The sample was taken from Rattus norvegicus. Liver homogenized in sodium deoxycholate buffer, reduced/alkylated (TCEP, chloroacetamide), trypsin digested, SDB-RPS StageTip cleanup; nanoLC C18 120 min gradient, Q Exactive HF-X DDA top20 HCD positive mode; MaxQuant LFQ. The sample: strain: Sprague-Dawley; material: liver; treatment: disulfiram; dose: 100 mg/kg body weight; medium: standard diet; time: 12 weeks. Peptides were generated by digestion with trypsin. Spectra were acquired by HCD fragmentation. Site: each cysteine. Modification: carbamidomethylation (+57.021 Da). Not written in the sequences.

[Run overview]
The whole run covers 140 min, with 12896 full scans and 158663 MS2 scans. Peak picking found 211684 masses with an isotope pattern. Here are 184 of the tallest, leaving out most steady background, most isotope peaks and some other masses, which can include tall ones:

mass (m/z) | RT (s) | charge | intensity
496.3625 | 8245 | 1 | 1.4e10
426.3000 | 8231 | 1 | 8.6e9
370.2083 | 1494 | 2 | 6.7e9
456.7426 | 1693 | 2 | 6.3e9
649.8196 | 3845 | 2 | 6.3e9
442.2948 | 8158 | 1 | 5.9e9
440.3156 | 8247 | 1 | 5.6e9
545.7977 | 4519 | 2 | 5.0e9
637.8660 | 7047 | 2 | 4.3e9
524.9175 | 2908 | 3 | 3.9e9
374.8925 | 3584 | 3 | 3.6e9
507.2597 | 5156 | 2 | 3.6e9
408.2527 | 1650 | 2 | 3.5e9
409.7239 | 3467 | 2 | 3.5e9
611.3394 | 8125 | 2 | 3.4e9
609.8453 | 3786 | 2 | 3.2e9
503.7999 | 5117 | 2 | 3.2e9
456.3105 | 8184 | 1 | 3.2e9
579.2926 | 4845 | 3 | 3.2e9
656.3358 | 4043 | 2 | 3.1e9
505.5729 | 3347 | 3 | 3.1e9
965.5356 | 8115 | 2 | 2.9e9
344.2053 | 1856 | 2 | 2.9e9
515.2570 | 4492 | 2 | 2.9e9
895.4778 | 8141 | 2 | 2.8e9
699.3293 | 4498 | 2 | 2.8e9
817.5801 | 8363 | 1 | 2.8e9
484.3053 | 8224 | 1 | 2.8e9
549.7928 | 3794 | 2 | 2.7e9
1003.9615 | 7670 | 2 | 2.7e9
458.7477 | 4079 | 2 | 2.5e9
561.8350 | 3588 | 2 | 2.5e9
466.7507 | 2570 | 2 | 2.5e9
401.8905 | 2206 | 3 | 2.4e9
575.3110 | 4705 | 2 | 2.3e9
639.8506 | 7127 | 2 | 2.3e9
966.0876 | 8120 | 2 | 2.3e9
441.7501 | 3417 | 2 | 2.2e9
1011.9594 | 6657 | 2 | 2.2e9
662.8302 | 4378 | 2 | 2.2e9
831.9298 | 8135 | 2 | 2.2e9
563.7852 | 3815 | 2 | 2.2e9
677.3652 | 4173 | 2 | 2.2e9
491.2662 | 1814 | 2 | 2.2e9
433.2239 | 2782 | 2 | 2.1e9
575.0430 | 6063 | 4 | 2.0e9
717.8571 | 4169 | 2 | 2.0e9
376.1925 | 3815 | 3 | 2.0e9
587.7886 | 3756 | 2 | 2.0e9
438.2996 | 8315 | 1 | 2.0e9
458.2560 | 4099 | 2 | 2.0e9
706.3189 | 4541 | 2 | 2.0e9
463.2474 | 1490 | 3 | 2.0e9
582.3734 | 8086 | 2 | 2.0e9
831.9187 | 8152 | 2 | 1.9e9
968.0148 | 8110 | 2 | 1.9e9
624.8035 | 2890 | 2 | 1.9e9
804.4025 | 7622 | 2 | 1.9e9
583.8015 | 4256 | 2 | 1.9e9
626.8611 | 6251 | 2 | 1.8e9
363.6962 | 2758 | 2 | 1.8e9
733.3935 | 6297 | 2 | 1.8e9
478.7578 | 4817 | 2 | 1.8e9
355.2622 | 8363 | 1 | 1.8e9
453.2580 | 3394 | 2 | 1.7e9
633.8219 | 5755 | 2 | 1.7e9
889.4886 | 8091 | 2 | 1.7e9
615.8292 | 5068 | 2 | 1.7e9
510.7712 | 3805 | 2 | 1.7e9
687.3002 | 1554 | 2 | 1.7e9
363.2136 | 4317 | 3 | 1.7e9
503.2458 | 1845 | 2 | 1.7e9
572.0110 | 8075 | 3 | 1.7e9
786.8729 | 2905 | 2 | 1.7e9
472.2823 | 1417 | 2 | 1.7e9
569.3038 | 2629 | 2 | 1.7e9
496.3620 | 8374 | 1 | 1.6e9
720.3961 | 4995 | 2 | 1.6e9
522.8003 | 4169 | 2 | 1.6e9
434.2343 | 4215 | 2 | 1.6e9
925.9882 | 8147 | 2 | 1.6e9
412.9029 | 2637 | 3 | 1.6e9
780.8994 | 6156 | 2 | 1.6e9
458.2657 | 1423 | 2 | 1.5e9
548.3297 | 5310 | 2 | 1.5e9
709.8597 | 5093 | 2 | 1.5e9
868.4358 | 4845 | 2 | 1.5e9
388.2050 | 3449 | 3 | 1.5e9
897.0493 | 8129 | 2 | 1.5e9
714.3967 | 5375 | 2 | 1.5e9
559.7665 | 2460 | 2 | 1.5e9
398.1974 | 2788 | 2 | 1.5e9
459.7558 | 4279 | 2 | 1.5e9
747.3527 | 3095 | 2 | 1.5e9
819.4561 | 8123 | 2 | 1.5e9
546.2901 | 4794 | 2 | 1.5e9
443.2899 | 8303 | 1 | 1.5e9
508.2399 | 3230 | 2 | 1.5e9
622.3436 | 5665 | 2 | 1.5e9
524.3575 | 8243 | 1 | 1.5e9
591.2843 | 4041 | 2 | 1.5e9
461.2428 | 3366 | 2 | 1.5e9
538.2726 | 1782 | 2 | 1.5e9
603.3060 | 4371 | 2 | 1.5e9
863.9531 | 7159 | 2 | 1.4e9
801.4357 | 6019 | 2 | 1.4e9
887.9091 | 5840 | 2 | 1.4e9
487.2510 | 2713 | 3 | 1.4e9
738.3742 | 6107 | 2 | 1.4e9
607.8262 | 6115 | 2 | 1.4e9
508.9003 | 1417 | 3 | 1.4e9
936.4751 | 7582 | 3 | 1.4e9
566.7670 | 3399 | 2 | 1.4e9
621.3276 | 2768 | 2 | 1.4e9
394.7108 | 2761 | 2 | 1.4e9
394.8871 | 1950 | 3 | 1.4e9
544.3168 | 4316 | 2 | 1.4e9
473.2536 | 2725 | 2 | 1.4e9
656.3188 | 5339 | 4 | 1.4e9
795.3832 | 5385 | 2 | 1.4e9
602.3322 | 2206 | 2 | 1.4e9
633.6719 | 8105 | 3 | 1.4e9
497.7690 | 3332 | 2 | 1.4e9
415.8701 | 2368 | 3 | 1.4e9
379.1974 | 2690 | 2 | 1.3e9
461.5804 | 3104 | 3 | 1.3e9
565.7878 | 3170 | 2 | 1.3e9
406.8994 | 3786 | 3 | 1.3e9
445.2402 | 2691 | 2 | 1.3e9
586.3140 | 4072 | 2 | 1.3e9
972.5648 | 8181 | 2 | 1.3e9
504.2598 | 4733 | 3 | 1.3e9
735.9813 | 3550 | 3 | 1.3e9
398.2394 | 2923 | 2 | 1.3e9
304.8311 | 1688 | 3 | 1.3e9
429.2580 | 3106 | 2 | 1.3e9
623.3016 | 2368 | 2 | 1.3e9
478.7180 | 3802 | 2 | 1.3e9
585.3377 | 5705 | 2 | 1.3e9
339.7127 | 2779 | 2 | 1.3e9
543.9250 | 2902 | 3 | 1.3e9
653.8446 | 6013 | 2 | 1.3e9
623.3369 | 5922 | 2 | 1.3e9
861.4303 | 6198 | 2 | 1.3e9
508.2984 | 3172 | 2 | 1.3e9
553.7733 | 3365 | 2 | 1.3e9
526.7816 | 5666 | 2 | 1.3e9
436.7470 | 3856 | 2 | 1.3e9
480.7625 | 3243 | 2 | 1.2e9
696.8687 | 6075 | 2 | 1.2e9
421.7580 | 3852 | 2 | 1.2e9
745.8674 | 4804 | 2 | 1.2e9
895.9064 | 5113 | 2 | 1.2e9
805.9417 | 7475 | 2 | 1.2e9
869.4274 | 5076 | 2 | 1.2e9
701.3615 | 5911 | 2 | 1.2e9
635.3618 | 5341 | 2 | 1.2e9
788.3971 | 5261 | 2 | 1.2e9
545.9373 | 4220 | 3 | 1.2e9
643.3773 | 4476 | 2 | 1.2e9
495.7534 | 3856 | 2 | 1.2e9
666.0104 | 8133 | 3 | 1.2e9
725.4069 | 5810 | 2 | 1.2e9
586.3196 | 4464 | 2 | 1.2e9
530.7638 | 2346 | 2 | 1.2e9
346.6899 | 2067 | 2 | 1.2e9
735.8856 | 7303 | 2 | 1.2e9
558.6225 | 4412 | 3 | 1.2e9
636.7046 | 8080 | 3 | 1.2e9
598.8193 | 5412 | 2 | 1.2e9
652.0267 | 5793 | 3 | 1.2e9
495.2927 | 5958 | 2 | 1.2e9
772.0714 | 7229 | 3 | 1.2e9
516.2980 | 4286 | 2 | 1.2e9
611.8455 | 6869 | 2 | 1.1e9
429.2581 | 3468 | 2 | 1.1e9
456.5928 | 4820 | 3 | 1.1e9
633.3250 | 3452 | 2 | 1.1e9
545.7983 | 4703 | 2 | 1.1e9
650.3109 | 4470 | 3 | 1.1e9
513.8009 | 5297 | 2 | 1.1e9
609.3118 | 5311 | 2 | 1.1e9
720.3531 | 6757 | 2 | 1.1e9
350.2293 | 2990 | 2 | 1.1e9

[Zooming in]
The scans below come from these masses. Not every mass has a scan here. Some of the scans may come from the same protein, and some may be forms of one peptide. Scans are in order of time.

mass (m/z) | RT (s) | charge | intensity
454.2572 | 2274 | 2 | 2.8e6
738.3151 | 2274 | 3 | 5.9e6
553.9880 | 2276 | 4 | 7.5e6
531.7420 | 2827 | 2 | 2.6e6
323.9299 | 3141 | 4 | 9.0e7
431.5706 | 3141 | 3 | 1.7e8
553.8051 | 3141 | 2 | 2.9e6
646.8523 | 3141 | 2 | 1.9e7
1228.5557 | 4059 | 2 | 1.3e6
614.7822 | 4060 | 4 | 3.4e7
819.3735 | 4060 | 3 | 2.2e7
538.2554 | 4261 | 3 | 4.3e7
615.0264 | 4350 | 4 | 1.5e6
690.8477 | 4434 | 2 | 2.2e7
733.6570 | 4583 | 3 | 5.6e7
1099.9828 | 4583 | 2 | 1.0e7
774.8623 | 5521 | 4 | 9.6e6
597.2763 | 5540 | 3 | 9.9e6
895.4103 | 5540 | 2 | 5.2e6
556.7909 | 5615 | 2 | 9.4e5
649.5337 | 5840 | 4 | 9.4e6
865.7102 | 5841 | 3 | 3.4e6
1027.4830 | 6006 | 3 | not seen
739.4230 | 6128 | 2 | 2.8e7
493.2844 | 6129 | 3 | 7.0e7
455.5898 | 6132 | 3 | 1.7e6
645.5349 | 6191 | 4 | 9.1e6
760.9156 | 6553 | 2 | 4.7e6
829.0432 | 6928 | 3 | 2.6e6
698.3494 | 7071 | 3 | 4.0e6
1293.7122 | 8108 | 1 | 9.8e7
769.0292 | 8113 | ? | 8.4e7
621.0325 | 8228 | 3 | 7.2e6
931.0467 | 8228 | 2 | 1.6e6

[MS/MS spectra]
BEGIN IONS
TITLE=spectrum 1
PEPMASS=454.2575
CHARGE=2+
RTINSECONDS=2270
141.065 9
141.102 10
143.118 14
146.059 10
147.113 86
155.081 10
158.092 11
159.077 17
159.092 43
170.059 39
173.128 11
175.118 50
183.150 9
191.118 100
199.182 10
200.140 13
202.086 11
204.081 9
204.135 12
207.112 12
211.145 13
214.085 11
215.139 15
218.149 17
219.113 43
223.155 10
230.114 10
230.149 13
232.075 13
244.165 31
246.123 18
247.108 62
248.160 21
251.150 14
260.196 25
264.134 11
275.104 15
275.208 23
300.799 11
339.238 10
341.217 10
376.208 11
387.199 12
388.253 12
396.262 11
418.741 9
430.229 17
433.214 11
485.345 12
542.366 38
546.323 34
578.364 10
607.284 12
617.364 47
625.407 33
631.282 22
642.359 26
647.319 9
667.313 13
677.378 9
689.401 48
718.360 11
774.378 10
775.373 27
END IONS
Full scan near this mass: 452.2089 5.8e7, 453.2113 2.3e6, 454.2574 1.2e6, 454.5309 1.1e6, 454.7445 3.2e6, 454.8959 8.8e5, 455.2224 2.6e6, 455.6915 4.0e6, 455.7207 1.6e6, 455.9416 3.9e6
Candidate peptides: {"AFM[+15.9949]GPLKK": "confident"}
Peaks accounted for: 147.113 y1, 191.118 a2, 219.113 b2, 275.208 y2, 339.238 int(PLK), 396.262 int(GPLK), 418.741 y7++, 485.345 y4, 542.366 y5, 625.407 y6-CH4SO, 689.401 y6

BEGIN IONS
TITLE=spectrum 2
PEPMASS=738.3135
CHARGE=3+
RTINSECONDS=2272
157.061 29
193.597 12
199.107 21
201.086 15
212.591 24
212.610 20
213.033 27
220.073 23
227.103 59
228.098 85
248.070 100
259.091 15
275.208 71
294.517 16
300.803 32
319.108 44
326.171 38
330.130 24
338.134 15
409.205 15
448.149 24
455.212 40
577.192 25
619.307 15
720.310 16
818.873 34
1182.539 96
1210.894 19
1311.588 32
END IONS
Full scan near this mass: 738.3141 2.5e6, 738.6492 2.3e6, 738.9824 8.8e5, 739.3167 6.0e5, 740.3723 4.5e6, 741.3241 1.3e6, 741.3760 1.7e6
Candidate peptides: {"SCAEEPEVEPEAHEGDGDKK": "fairly confident"}
Peaks accounted for: 199.107 int(EP-CO), 201.086 int(AE), 220.073 a2, 227.103 int(EP), 248.070 b2, 259.091 int(EE), 275.208 y2, 319.108 b3, 326.171 int(PEV), 330.130 int(AEE), 448.149 b4, 455.212 int(EPEV), 577.192 b5, 619.307 y6, 818.873 y15++, 1182.539 y11, 1311.588 y12

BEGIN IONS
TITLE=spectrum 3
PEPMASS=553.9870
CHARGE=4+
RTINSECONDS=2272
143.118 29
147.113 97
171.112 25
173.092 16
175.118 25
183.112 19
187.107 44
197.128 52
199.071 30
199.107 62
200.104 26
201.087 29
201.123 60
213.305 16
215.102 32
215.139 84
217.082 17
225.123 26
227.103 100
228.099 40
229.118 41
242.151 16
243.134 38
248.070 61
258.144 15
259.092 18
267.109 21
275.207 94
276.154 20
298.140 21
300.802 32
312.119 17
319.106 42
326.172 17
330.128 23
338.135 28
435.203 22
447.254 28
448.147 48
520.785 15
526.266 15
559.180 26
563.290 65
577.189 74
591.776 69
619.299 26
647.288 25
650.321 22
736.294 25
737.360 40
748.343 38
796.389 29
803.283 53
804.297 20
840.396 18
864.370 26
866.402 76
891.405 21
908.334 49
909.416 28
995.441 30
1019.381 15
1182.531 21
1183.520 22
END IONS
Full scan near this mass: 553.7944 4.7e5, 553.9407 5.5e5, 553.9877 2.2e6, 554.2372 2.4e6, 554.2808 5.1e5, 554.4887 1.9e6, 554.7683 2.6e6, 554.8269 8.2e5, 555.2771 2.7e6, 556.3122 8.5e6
Same neutral mass as scan 2, at another charge and at about the same time. The peaks in common include that scan's b2, b3, b4, b5, y2, y6 and y11.
Candidate peptides: {"SCAEEPEVEPEAHEGDGDKK": "confident"}
Peaks accounted for: 147.113 y1, 187.107 y3-NH3++, 248.070 b2, 275.207 y2, 298.140 int(PEA), 312.119 int(AEE-H2O), 319.106 b3, 326.172 int(PEV), 330.128 int(AEE), 447.254 y4, 448.147 b4, 559.180 b5-H2O, 577.189 b5, 591.776 y11++, 619.299 y6, 647.288 y12-H2O++, 748.343 y7, 803.283 b7, 1182.531 y11

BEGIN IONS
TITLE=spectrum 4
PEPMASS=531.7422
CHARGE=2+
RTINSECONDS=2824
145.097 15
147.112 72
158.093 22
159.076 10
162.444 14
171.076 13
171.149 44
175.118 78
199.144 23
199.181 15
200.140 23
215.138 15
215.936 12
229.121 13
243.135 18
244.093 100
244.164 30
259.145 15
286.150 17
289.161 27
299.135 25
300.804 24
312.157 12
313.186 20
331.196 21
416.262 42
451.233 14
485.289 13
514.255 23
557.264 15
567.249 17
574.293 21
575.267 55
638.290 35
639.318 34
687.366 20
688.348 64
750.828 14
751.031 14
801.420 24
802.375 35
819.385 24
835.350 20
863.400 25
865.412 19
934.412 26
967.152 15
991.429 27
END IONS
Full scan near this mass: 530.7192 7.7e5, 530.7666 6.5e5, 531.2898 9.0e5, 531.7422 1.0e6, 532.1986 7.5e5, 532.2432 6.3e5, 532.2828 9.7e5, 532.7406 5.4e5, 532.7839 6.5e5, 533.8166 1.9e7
Candidate peptides: {"AGDMLEDSPK": "confident"}
Peaks accounted for: 147.112 y1, 244.093 b3, 244.164 y2, 313.186 y3-H2O, 331.196 y3, 557.264 y5-H2O, 575.267 y5, 688.348 y6, 819.385 y7, 934.412 y8, 991.429 y9

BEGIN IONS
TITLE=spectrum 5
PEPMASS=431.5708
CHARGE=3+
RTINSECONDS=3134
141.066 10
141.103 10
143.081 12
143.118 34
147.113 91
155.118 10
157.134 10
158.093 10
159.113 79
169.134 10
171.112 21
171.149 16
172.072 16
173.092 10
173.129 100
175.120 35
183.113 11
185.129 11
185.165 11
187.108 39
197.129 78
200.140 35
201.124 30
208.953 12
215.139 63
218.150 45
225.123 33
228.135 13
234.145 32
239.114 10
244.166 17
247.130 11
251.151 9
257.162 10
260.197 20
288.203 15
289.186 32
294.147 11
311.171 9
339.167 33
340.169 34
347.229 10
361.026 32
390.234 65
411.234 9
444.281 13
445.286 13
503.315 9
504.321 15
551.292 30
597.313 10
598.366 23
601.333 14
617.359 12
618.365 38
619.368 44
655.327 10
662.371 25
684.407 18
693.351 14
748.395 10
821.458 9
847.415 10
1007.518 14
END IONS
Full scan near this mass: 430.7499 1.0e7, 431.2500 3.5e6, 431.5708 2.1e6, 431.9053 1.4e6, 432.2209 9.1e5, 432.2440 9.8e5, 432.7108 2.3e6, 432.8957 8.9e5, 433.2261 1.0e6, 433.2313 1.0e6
Candidate peptides: {"VSVADHSLHLSK": "confident"}
Peaks accounted for: 147.113 y1, 159.113 a2, 187.108 b2, 234.145 y2, 347.229 y3, 411.234 y7++, 597.313 y11++, 684.407 y6, 821.458 y7, 1007.518 y9

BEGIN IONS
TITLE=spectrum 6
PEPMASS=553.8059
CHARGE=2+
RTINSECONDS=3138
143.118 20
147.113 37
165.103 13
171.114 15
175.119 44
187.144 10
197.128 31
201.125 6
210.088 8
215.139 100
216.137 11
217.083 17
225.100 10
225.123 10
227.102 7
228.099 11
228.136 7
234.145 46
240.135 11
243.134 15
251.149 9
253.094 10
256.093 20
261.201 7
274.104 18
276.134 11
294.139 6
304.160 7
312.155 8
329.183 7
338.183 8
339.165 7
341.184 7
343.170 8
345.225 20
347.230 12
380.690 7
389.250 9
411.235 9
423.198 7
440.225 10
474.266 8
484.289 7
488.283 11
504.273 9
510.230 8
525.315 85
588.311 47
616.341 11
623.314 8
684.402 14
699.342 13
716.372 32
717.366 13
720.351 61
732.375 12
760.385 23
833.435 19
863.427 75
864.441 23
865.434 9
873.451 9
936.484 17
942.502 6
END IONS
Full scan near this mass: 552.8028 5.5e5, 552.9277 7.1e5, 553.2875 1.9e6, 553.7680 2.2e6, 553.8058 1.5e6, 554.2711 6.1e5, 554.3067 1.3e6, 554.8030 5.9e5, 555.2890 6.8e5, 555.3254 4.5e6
Against scan 5, the neutral mass is about 186.09 Da lighter. The two peak together, so the shorter may have broken off the longer in the ion source. The peaks in common include scan 5's y1, y2, y3, y6 and y7++. Shifted by that mass, divided by the ion's charge: scan 5's y11++ to 504.273 (y9++ here).
Candidate peptides: {"VADHSLHLSK": "fairly confident"}
Peaks accounted for: 143.118 a2, 147.113 y1, 171.114 b2, 216.137 y2-H2O, 234.145 y2, 312.155 b6++, 338.183 int(HSL), 347.230 y3, 380.690 b7++, 411.235 y7++, 423.198 b4, 484.289 y4, 504.273 y9++, 510.230 b5, 623.314 b6, 684.402 y6, 732.375 a7, 760.385 b7, 873.451 b8, 936.484 y8

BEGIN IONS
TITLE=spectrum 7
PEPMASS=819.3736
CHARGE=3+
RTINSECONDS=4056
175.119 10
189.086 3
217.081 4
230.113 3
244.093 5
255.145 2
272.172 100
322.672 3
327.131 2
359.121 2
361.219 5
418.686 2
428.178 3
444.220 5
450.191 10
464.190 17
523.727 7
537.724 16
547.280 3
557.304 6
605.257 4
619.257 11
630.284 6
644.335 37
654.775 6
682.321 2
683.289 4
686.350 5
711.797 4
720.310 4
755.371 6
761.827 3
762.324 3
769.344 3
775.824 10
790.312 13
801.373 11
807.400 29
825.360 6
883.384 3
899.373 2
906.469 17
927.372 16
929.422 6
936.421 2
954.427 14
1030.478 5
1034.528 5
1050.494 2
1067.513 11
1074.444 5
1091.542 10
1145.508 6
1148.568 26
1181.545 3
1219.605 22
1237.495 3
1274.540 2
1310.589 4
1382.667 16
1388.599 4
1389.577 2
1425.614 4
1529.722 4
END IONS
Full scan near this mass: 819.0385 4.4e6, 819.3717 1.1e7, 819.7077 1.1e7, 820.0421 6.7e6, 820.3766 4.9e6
Candidate peptides: {"TRENECHFYAGGQVYPGEVSR": "confident"}
Peaks accounted for: 175.119 y1, 244.093 int(EN), 322.672 y6++, 361.219 y3, 464.190 b7++, 537.724 b8++, 547.280 y5, 619.257 b9++, 630.284 b5, 644.335 y6, 654.775 b10++, 683.289 b11++, 711.797 b12++, 762.324 a6, 775.824 b13++, 790.312 b6, 807.400 y7, 825.360 b14++, 899.373 a7, 906.469 y8, 927.372 b7, 1034.528 y9, 1074.444 b8, 1091.542 y10, 1148.568 y11, 1219.605 y12, 1237.495 b9, 1382.667 y13

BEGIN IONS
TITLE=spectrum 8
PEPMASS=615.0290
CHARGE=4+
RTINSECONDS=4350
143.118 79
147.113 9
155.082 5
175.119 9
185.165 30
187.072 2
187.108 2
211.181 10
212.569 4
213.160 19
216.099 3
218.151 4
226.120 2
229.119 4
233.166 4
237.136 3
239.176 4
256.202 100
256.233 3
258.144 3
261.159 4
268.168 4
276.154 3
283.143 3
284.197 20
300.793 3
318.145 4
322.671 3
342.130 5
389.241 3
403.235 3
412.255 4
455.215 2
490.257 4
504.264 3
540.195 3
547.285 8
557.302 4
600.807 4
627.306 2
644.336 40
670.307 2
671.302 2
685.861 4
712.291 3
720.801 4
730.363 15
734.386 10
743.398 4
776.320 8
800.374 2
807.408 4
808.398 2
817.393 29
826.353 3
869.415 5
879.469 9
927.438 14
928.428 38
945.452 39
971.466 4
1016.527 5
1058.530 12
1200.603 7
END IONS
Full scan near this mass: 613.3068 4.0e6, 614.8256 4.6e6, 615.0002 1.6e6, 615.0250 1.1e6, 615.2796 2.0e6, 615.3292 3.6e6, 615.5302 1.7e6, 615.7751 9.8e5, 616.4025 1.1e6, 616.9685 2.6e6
Relative to scan 7, this peptide measures about 0.99 Da heavier. Recurring here: that scan's y1, y5, y6, y6++ and y7. Moved by the same mass, divided by the ion's charge: that scan's b12++ to 712.291, b13++ to 776.320.
Candidate peptides: {"TREN[+0.9840]ECHFYAGGQVYPGEVSR": "leaning", "TRENECHFYAGGQ[+0.9840]VYPGEVSR": "doubtful"}
The site of the modification is ambiguous.
Peaks accounted for, assuming the first: 175.119 y1, 322.671 y6++, 490.257 y4, 547.285 y5, 627.306 y6-NH3, 644.336 y6, 712.291 b12++, 776.320 b13++, 807.408 y7, 1016.527 y9-H2O

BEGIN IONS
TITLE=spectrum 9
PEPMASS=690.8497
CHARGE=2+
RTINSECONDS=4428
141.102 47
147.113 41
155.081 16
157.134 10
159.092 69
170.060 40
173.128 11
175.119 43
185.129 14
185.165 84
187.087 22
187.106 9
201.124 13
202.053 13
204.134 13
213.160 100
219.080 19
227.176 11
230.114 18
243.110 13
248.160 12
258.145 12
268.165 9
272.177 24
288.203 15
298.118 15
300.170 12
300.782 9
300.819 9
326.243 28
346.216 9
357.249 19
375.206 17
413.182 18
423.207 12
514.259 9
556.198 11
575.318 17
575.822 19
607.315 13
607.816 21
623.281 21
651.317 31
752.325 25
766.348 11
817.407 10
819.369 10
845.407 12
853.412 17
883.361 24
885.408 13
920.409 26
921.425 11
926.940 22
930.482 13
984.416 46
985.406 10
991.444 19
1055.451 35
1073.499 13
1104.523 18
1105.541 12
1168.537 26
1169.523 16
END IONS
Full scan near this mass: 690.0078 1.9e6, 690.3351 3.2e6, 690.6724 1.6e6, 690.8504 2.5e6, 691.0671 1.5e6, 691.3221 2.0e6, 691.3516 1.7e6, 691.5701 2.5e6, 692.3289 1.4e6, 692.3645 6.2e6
Candidate peptides: no peptide assigned

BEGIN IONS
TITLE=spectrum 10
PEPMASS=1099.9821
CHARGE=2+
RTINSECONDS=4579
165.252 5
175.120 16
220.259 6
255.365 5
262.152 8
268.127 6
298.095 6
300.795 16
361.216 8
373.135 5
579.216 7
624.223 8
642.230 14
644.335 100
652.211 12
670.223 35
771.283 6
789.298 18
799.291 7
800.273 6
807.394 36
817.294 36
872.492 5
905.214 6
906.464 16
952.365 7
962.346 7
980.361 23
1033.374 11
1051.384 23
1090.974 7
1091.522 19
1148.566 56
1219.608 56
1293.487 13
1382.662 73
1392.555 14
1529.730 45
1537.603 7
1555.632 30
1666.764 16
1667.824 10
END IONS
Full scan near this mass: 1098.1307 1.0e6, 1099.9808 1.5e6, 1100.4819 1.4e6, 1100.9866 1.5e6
Relative to scan 7, this peptide measures about 257.15 Da lighter. Shared peaks include scan 7's y1, y3, y6, y7, y8, y11, y12 and y13. Moved by the same mass: scan 7's b5 to 373.135 (b3 here), b7 to 670.223 (b5 here), b8 to 817.294 (b6 here), b9 to 980.361 (b7 here).
Candidate peptides: {"ENECHFYAGGQVYPGEVSR": "confident"}
Peaks accounted for: 175.120 y1, 262.152 y2, 298.095 int(CH), 361.216 y3, 373.135 b3, 642.230 a5, 644.335 y6, 652.211 b5-H2O, 670.223 b5, 789.298 a6, 799.291 b6-H2O, 800.273 b6-NH3, 807.394 y7, 817.294 b6, 906.464 y8, 952.365 a7, 962.346 b7-H2O, 980.361 b7, 1033.374 b8-H2O, 1051.384 b8, 1090.974 prec-H2O++, 1148.566 y11, 1219.608 y12, 1293.487 b11, 1382.662 y13, 1392.555 b12, 1529.730 y14, 1537.603 b13-H2O, 1555.632 b13, 1666.764 y15

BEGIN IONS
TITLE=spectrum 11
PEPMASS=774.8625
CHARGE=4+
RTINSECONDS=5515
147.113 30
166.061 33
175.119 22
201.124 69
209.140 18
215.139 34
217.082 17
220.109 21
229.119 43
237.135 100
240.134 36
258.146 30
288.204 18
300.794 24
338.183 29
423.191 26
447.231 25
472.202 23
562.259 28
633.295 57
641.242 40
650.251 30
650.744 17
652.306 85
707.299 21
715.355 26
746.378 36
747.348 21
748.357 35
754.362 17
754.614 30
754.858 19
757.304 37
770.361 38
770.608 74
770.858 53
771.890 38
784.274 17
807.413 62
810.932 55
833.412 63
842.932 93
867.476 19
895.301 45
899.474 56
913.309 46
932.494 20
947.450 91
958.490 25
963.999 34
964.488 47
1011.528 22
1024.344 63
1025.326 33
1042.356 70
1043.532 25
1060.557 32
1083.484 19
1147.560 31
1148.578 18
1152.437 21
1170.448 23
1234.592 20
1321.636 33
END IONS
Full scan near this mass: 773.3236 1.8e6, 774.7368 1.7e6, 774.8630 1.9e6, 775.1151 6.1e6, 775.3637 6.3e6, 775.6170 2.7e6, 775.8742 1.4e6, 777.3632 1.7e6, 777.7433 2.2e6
Candidate peptides: {"ESGDHEEEEKEIAALEGERPLPVEM[+15.9949]EK": "confident"}
Peaks accounted for: 147.113 y1, 201.124 int(VE-CO), 217.082 b2, 229.119 int(VE), 258.146 y2-H2O, 423.191 y3, 633.295 y5-H2O, 641.242 b11-H2O++, 650.251 b11++, 715.355 y12++, 748.357 y6, 770.361 prec-H2O++++, 770.608 prec-NH3++++, 770.858 prec-NH3++++ 13C, 771.890 y13++, 784.274 b7, 807.413 y14++, 810.932 y15-CH4SO++, 842.932 y15++, 867.476 y16-CH4SO++, 895.301 b8-H2O, 899.474 y16++, 913.309 b8, 958.490 y8, 963.999 y17++, 1024.344 b9-H2O, 1042.356 b9, 1148.578 y20-NH3++, 1152.437 b10-H2O, 1170.448 b10

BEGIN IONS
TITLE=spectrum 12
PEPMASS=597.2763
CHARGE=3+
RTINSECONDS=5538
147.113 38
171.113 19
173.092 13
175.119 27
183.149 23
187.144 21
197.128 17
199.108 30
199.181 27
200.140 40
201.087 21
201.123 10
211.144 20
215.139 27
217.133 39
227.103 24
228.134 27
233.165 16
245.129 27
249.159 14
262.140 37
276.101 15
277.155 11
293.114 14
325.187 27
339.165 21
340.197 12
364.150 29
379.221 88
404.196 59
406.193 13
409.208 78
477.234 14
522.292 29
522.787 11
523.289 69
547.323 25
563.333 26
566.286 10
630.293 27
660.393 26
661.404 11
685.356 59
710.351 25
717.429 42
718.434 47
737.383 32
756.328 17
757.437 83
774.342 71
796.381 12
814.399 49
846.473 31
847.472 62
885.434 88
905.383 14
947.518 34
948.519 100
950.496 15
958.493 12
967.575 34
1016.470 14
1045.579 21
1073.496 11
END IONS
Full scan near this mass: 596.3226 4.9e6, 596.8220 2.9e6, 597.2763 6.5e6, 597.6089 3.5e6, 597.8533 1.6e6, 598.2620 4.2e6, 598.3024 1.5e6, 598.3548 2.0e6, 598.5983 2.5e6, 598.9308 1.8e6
Candidate peptides: {"KM[+15.9949]GAPESGMAEYLFDK": "confident"}
Peaks accounted for: 147.113 y1, 262.140 y2, 276.101 int(M[+15.9949]GA), 340.197 b4-CH4SO, 364.150 int(AEY), 404.196 b4, 406.193 int(EYL), 409.208 y3, 477.234 int(AEYL), 522.292 y4, 630.293 b6, 685.356 y5, 710.351 b8-CH4SO, 756.328 b8-H2O, 774.342 b8, 796.381 y6-H2O, 814.399 y6, 885.434 y7, 905.383 b9, 1016.470 y8, 1073.496 y9
Probably mixed in: NLPLPPPPPPR (2+), giving 175.119 y1, 228.134 b2, 325.187 b3, 563.333 y5, 757.437 y7, 967.575 y9

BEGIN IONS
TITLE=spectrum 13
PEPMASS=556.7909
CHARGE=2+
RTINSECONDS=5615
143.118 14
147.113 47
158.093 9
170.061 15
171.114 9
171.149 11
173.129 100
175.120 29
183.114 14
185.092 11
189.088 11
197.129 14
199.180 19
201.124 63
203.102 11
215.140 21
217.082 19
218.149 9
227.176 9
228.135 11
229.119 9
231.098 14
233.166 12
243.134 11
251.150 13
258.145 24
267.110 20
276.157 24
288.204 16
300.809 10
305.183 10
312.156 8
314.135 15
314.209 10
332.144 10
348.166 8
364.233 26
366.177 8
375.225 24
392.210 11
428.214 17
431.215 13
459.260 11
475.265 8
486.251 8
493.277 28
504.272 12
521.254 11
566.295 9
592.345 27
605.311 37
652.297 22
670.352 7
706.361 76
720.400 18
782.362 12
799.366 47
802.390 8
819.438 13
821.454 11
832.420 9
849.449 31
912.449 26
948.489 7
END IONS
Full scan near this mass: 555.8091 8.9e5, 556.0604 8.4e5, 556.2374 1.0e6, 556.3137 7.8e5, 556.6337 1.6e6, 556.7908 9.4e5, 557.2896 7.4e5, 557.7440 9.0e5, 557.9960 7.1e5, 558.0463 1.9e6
Candidate peptides: {"SLLFMESSAK": "fairly confident"}
Peaks accounted for: 147.113 y1, 173.129 a2, 183.114 b2-H2O, 201.124 b2, 218.149 y2, 305.183 y3, 314.209 b3, 392.210 y4, 504.272 y9-H2O++, 521.254 y5, 652.297 y6, 799.366 y7, 912.449 y8
Probably mixed in: LLHEVQELTTEVEK (3+), giving 227.176 b2, 276.157 y2, 364.233 b3, 375.225 y3, 493.277 b4, 592.345 b5, 605.311 y5, 706.361 y6, 720.400 b6, 849.449 b7, 948.489 y8

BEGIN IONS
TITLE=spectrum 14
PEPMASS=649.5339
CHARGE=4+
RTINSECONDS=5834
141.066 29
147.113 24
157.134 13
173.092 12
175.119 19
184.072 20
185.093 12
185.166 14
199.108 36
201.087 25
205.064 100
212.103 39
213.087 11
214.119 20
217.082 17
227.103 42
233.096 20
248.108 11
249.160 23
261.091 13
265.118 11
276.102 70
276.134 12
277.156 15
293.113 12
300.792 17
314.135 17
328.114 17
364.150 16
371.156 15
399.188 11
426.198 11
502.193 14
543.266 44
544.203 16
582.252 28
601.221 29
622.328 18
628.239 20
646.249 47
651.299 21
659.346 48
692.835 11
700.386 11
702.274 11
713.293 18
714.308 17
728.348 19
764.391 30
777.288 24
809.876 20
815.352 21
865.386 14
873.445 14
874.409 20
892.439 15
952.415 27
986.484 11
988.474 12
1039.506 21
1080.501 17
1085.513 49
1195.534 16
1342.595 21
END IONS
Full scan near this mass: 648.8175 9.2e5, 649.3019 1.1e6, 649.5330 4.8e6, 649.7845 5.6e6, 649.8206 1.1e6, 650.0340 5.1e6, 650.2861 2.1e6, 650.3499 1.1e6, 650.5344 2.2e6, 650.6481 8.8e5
Candidate peptides: {"M[+15.9949]GAPESGMAEYLFDKHTLGHGDES": "confident"}
Peaks accounted for: 141.066 b2-CH4SO, 205.064 b2, 212.103 b3-CH4SO, 217.082 y2-H2O, 248.108 a3, 276.102 b3, 314.135 int(PES), 364.150 int(AEY), 371.156 int(PESG), 399.188 y11+++, 502.193 b5, 544.203 y5, 582.252 b7-CH4SO, 601.221 y6, 628.239 b7-H2O, 646.249 b7, 713.293 b8-CH4SO, 714.308 y7, 728.348 y13++, 777.288 b8, 809.876 y14++, 815.352 y8, 865.386 y15-H2O++, 874.409 y15++, 952.415 y9, 1080.501 y10, 1195.534 y11, 1342.595 y12

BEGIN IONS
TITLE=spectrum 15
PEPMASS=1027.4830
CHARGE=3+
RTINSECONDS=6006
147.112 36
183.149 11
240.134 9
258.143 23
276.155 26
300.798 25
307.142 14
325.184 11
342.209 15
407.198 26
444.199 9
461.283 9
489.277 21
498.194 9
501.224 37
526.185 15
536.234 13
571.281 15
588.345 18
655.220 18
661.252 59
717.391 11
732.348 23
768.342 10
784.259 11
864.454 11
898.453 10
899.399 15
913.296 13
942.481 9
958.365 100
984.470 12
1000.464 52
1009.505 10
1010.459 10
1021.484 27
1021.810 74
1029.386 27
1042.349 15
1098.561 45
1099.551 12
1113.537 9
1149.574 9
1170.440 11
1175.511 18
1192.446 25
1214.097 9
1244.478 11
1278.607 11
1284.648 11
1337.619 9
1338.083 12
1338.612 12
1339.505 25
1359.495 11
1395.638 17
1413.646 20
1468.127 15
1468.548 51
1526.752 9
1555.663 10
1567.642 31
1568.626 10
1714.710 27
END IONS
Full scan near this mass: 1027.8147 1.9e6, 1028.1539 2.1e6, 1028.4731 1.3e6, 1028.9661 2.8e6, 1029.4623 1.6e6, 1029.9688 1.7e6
Against scan 11, this peptide measures about 15.99 Da lighter. The peaks in common include that scan's b7, b8, b9, b10 and y1. Moved by the same mass: scan 11's y3 to 407.198, y6 to 732.348, y8 to 942.481.
Candidate peptides: {"ESGDHEEEEKEIAALEGERPLPVEMEK": "fairly confident"}
Peaks accounted for: 147.112 y1, 258.143 y2-H2O, 276.155 y2, 407.198 y3, 526.185 b5, 536.234 y4, 655.220 b6, 732.348 y6, 784.259 b7, 913.296 b8, 942.481 y8, 1021.484 prec-H2O+++, 1021.810 prec-NH3+++, 1042.349 b9, 1170.440 b10, 1284.648 y11, 1337.619 b24++, 1395.638 y24-NH3++, 1526.752 y13

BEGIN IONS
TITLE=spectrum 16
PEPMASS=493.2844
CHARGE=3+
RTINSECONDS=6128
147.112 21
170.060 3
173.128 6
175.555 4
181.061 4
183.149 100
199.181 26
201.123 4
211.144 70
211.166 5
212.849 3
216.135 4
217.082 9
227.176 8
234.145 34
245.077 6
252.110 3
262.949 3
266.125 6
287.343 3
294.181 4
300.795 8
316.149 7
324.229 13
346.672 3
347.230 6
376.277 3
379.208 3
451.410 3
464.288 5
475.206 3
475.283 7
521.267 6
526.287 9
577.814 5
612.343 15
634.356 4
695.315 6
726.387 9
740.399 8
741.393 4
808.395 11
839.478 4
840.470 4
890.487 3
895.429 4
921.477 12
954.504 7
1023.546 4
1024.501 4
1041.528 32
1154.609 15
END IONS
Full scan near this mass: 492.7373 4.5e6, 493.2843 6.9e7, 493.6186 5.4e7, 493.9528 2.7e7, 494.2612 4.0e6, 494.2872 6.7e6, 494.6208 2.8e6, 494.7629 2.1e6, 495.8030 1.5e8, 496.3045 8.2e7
Candidate peptides: {"IPLLSDLNHQISK": "confident"}
Peaks accounted for: 147.112 y1, 173.128 int(LS-CO), 183.149 a2, 199.181 int(LL-CO), 201.123 int(LS), 211.144 b2, 216.135 y2-H2O, 227.176 int(LL), 234.145 y2, 252.110 int(NH), 266.125 int(HQ), 316.149 int(LSD), 324.229 b3, 347.230 y3, 379.208 int(HQI), 475.283 y4, 521.267 y9++, 526.287 int(PLLSD), 577.814 y10++, 612.343 y5, 634.356 y11++, 726.387 y6, 839.478 y7, 954.504 y8, 1024.501 y9-NH3, 1041.528 y9, 1154.609 y10

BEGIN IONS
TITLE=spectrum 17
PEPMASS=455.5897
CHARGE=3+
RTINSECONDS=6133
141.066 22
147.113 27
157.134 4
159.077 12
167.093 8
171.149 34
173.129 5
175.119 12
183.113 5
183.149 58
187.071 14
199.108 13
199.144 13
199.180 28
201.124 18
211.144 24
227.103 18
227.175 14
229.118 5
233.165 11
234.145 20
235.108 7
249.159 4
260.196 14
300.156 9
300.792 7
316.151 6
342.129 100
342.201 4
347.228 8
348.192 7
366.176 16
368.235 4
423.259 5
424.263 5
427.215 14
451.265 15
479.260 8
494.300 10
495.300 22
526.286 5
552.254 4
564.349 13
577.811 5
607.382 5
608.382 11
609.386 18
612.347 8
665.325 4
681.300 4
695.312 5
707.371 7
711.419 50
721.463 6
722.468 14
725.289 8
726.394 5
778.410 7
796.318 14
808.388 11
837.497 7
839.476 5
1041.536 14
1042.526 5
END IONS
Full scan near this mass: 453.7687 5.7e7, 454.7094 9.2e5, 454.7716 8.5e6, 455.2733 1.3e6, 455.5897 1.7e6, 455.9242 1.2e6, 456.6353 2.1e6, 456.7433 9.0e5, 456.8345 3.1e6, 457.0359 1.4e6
Relative to scan 16, this peptide measures about 113.08 Da lighter. The peaks in common include scan 16's y1, y2, y3, y5, y6, y7, y9 and y10++. Moved by the same mass: scan 16's b3 to 211.144 (b2 here).
Candidate peptides: {"PLLSDLNHQISK": "confident"}
Peaks accounted for: 147.113 y1, 183.149 a2, 211.144 b2, 234.145 y2, 316.151 int(LSD), 347.228 y3, 526.286 b5, 577.811 y10++, 612.347 y5, 726.394 y6, 839.476 y7, 1041.536 y9

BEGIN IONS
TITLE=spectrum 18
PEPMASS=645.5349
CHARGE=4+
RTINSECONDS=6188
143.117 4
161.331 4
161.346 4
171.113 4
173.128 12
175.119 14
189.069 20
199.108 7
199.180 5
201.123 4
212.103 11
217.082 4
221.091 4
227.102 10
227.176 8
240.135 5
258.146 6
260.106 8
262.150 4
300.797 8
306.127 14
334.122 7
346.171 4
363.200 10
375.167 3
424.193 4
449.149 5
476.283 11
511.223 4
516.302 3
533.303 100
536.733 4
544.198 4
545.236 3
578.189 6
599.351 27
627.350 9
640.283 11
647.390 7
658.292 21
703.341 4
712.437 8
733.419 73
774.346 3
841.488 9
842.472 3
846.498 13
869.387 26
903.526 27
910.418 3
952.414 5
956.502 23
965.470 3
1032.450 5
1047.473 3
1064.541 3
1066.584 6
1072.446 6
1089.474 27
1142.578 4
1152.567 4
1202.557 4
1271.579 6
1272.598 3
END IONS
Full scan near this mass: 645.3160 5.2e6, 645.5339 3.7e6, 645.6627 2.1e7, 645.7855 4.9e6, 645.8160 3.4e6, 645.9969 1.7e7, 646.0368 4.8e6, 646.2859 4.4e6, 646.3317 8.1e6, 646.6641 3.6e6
Against scan 14, this peptide measures about 16.00 Da lighter. Recurring here: scan 14's y5 and y9. Shifted by that mass: scan 14's b2 to 189.069, b3 to 260.106.
Candidate peptides: {"MGAPESGMAEYLFDKHTLGHGDES": "tentative"}
Peaks accounted for: 189.069 b2, 217.082 y2-H2O, 260.106 b3, 544.198 y5, 952.414 y9, 1047.473 y19++
Probably mixed in: M[+15.9949]WDELPEVVR (2+), giving 175.119 y1, 334.122 b2, 449.149 b3, 578.189 b4, 599.351 y5, 712.437 y6, 956.502 y8, 1142.578 y9

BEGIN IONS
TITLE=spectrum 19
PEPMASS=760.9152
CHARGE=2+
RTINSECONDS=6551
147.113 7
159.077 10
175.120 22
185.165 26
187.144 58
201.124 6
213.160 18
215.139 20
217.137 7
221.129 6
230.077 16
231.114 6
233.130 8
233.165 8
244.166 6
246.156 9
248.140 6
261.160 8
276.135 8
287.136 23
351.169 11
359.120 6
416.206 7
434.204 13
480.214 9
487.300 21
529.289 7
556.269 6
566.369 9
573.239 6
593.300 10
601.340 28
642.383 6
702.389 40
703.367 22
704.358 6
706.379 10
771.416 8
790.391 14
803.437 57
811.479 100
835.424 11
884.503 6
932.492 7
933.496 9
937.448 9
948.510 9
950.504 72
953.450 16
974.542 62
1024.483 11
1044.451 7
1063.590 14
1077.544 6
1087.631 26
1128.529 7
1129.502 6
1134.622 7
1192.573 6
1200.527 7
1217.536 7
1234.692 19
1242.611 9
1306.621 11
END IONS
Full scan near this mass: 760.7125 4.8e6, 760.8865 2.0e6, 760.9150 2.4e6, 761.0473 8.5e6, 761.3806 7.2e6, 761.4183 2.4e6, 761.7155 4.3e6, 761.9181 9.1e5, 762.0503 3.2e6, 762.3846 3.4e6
Candidate peptides: {"SAQFLYPAVQLQR": "confident"}
Peaks accounted for: 159.077 b2, 175.120 y1, 287.136 b3, 434.204 b4, 811.479 y7, 974.542 y8, 1087.631 y9, 1234.692 y10
Probably mixed in: TLNDELEIIEGM[+15.9949]K (2+), giving 147.113 y1, 215.139 b2, 351.169 y3, 480.214 y4, 593.300 y5, 706.379 y6, 835.424 y7, 948.510 y8, 1077.544 y9, 1192.573 y10, 1306.621 y11

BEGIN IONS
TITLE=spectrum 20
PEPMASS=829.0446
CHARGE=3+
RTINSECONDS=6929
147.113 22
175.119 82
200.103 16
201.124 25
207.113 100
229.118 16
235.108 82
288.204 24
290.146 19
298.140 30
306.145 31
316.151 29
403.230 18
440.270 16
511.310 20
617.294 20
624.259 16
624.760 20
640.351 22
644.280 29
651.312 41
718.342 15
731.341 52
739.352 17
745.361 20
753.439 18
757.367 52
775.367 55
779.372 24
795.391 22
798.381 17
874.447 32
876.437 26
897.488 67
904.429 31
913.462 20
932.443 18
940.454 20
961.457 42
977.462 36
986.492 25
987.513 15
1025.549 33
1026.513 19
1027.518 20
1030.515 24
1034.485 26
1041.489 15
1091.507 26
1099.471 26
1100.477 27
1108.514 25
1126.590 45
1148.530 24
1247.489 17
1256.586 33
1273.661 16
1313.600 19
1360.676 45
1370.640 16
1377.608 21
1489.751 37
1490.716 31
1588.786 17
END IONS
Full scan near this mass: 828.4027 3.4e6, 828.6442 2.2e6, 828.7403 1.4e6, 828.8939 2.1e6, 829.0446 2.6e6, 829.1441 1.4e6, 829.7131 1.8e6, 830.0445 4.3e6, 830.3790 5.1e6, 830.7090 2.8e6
Candidate peptides: {"TNHSGFLFGFGDGGGGPTQTM[+15.9949]LDR": "confident"}
Peaks accounted for: 175.119 y1, 290.146 y2, 403.230 y3, 644.280 b6, 651.312 y5, 739.352 b7-H2O, 757.367 b7, 779.372 y6, 876.437 a8, 904.429 b8, 961.457 b9, 977.462 y8, 1027.518 y10-CH4SO, 1034.485 y9, 1091.507 y10, 1108.514 b10, 1148.530 y11, 1256.586 y13-CH4SO, 1313.600 y14-CH4SO, 1377.608 y14
Probably mixed in: AYAANSHQEQM[+15.9949]LAQYVESFTQGSIEAHKR (4+), giving 235.108 b2, 306.145 b3, 440.270 y3, 511.310 y4, 640.351 y5, 753.439 y6, 897.488 y8, 1025.549 y9, 1100.477 b10, 1126.590 y10, 1273.661 y11

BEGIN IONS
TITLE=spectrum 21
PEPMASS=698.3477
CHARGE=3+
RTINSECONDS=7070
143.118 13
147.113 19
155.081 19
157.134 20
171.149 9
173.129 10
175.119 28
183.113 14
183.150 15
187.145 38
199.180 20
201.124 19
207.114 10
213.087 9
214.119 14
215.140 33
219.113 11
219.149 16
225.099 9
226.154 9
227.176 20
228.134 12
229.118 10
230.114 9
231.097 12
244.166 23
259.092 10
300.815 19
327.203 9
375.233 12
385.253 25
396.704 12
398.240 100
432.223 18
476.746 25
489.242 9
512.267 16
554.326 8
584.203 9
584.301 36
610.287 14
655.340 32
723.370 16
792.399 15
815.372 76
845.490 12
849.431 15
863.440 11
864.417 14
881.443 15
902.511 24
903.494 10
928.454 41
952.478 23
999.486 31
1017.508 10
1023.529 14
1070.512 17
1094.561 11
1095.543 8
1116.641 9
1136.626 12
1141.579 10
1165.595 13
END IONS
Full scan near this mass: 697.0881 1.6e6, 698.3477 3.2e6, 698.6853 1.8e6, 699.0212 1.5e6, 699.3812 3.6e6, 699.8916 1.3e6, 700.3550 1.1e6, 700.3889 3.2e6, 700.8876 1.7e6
Candidate peptides: {"SHGNTLLSAAAAALCAGEPGPK": "fairly confident"}
Peaks accounted for: 147.113 y1, 155.081 int(PG), 173.129 int(LS-CO), 183.113 int(LS-H2O), 187.145 int(TL-CO), 199.180 int(LL-CO), 201.124 int(LS), 214.119 int(AAA), 215.140 int(TL), 225.099 b2, 226.154 y2-H2O, 227.176 int(LL), 230.114 int(SAA), 244.166 y2, 327.203 int(AAAL), 396.704 b8-H2O++, 398.240 y4, 432.223 b9-H2O++, 476.746 b10++, 512.267 b11++, 584.301 y6, 610.287 b6, 655.340 y7, 723.370 b7, 792.399 b8-H2O, 815.372 y8, 863.440 b9-H2O, 864.417 b9-NH3, 881.443 b9, 928.454 y9, 952.478 b10, 999.486 y10, 1023.529 b11, 1070.512 y11, 1094.561 b12, 1141.579 y12, 1165.595 b13

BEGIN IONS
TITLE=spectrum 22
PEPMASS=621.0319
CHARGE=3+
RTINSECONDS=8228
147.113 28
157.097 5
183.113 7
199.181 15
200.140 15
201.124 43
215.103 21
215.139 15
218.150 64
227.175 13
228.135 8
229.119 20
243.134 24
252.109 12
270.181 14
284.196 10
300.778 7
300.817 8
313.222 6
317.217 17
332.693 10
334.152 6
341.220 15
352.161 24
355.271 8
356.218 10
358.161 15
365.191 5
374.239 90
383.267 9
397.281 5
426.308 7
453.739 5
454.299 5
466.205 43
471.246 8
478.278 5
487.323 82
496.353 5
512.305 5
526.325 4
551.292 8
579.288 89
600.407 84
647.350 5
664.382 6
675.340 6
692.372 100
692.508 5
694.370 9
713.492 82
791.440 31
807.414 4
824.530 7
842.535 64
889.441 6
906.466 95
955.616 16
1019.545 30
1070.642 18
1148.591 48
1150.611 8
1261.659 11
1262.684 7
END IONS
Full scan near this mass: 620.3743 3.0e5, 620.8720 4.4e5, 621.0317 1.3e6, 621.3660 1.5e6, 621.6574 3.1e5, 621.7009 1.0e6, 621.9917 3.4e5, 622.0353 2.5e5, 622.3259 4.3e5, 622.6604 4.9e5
Candidate peptides: {"DVHNLLVDLELLLGVAK": "confident"}
Peaks accounted for: 147.113 y1, 157.097 int(GV), 199.181 int(LL-CO), 200.140 y2-H2O, 201.124 y2-NH3, 215.103 b2, 215.139 int(LE-CO), 218.150 y2, 227.175 int(LL), 228.135 int(NL), 229.119 int(DL), 243.134 int(LE), 252.109 int(HN), 270.181 int(LGV), 284.196 int(LLG), 317.217 y3, 334.152 b3-H2O, 341.220 int(NLL), 352.161 b3, 356.218 int(LEL), 358.161 int(DLE), 365.191 int(HNL), 374.239 y4, 383.267 int(LLGV), 397.281 int(LLLG), 453.739 b8++, 466.205 b4, 471.246 int(DLEL), 478.278 int(HNLL), 487.323 y5, 551.292 a5, 579.288 b5, 600.407 y6, 675.340 b6-NH3, 692.372 b6, 713.492 y7, 791.440 b7, 824.530 y8-H2O, 842.535 y8, 889.441 b8-NH3, 906.466 b8, 955.616 y9, 1019.545 b9, 1070.642 y10, 1148.591 b10

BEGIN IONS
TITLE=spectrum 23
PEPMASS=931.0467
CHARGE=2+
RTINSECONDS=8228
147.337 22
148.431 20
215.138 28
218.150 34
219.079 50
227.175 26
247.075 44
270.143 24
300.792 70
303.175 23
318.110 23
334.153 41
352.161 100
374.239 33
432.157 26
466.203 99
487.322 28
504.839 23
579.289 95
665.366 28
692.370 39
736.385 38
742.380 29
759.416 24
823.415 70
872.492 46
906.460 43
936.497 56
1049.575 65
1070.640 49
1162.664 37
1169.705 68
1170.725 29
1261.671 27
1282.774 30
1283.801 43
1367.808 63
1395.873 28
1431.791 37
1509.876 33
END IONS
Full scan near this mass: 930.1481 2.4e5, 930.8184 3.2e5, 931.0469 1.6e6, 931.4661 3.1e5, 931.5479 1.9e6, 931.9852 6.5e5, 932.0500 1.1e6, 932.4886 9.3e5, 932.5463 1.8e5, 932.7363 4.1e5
The same neutral mass as scan 22, at another charge and at about the same time. Shared peaks include that scan's b4, b5, b6, b8, y2, y4, y5 and y10.
Candidate peptides: {"DVHNLLVDLELLLGVAK": "confident"}
Peaks accounted for: 218.150 y2, 227.175 int(LL), 334.153 b3-H2O, 352.161 b3, 374.239 y4, 466.203 b4, 487.322 y5, 579.289 b5, 692.370 b6, 906.460 b8, 1070.640 y10, 1169.705 y11, 1261.671 b11, 1282.774 y12, 1395.873 y13

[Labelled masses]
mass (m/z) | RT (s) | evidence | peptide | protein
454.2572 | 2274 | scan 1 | AFM[+15.9949]GPLKK | Rpl3
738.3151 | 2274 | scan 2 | SCAEEPEVEPEAHEGDGDKK | Hdgf
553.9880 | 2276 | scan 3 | SCAEEPEVEPEAHEGDGDKK | Hdgf
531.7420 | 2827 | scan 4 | AGDMLEDSPK | Hdgf
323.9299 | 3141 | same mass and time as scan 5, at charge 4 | VSVADHSLHLSK | Prdx4
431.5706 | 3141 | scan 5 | VSVADHSLHLSK | Prdx4
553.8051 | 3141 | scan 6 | VADHSLHLSK | Prdx4
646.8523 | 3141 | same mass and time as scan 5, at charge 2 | VSVADHSLHLSK | Prdx4
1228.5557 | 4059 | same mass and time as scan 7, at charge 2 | TRENECHFYAGGQVYPGEVSR | Prdx4
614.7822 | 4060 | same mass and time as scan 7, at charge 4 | TRENECHFYAGGQVYPGEVSR | Prdx4
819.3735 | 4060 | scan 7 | TRENECHFYAGGQVYPGEVSR | Prdx4
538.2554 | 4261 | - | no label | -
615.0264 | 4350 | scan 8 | TREN[+0.9840]ECHFYAGGQVYPGEVSR (uncertain) | Prdx4, if the peptide is right
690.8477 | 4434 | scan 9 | no label | -
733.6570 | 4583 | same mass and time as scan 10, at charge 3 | ENECHFYAGGQVYPGEVSR | Prdx4
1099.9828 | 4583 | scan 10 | ENECHFYAGGQVYPGEVSR | Prdx4
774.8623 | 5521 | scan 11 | ESGDHEEEEKEIAALEGERPLPVEM[+15.9949]EK | Hdgf
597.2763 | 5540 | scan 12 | KM[+15.9949]GAPESGMAEYLFDK | Fth1
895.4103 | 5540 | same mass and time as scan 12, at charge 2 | KM[+15.9949]GAPESGMAEYLFDK | Fth1
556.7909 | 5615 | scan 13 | SLLFMESSAK | Rab17
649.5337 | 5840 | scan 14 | M[+15.9949]GAPESGMAEYLFDKHTLGHGDES | Fth1
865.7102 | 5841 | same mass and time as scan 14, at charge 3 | M[+15.9949]GAPESGMAEYLFDKHTLGHGDES | Fth1
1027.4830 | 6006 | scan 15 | ESGDHEEEEKEIAALEGERPLPVEMEK | Hdgf
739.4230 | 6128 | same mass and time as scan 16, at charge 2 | IPLLSDLNHQISK | Prdx4
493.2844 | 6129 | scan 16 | IPLLSDLNHQISK | Prdx4
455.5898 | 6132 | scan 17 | PLLSDLNHQISK | Prdx4
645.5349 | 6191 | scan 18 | MGAPESGMAEYLFDKHTLGHGDES (uncertain) | Fth1, if the peptide is right
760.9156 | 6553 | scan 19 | SAQFLYPAVQLQR | Man2c1
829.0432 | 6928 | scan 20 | TNHSGFLFGFGDGGGGPTQTM[+15.9949]LDR | Man2c1
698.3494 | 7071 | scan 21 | SHGNTLLSAAAAALCAGEPGPK | Man2c1
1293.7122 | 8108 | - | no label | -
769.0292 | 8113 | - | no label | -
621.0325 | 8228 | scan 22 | DVHNLLVDLELLLGVAK | Man2c1
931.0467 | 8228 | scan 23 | DVHNLLVDLELLLGVAK | Man2c1

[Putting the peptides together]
- Scans 2, 3, 4, 11 and 15: 3 peptides of Hepatoma-derived growth factor (Hdgf, Q8VHK7). These scans cover residues 107-126, 158-167 and 171-197 of its 237 residues.
- Scans 5, 6, 7, 10, 16 and 17: 6 peptides of Peroxiredoxin-4 (Prdx4, Q9Z0V5). These scans cover residues 48-80 and 176-188 of its 273 residues. Scan 8 may belong here too.
- Scans 12 and 14: 2 peptides of Ferritin heavy chain (Fth1, P19132). These scans cover residues 158-182 of its 182 residues. Scan 18 may belong here too.
- Scans 19, 20, 21, 22 and 23: 4 peptides of Alpha-mannosidase 2C1 (Man2c1, P21139). These scans cover residues 183-199, 451-474, 553-565 and 600-621 of its 1040 residues.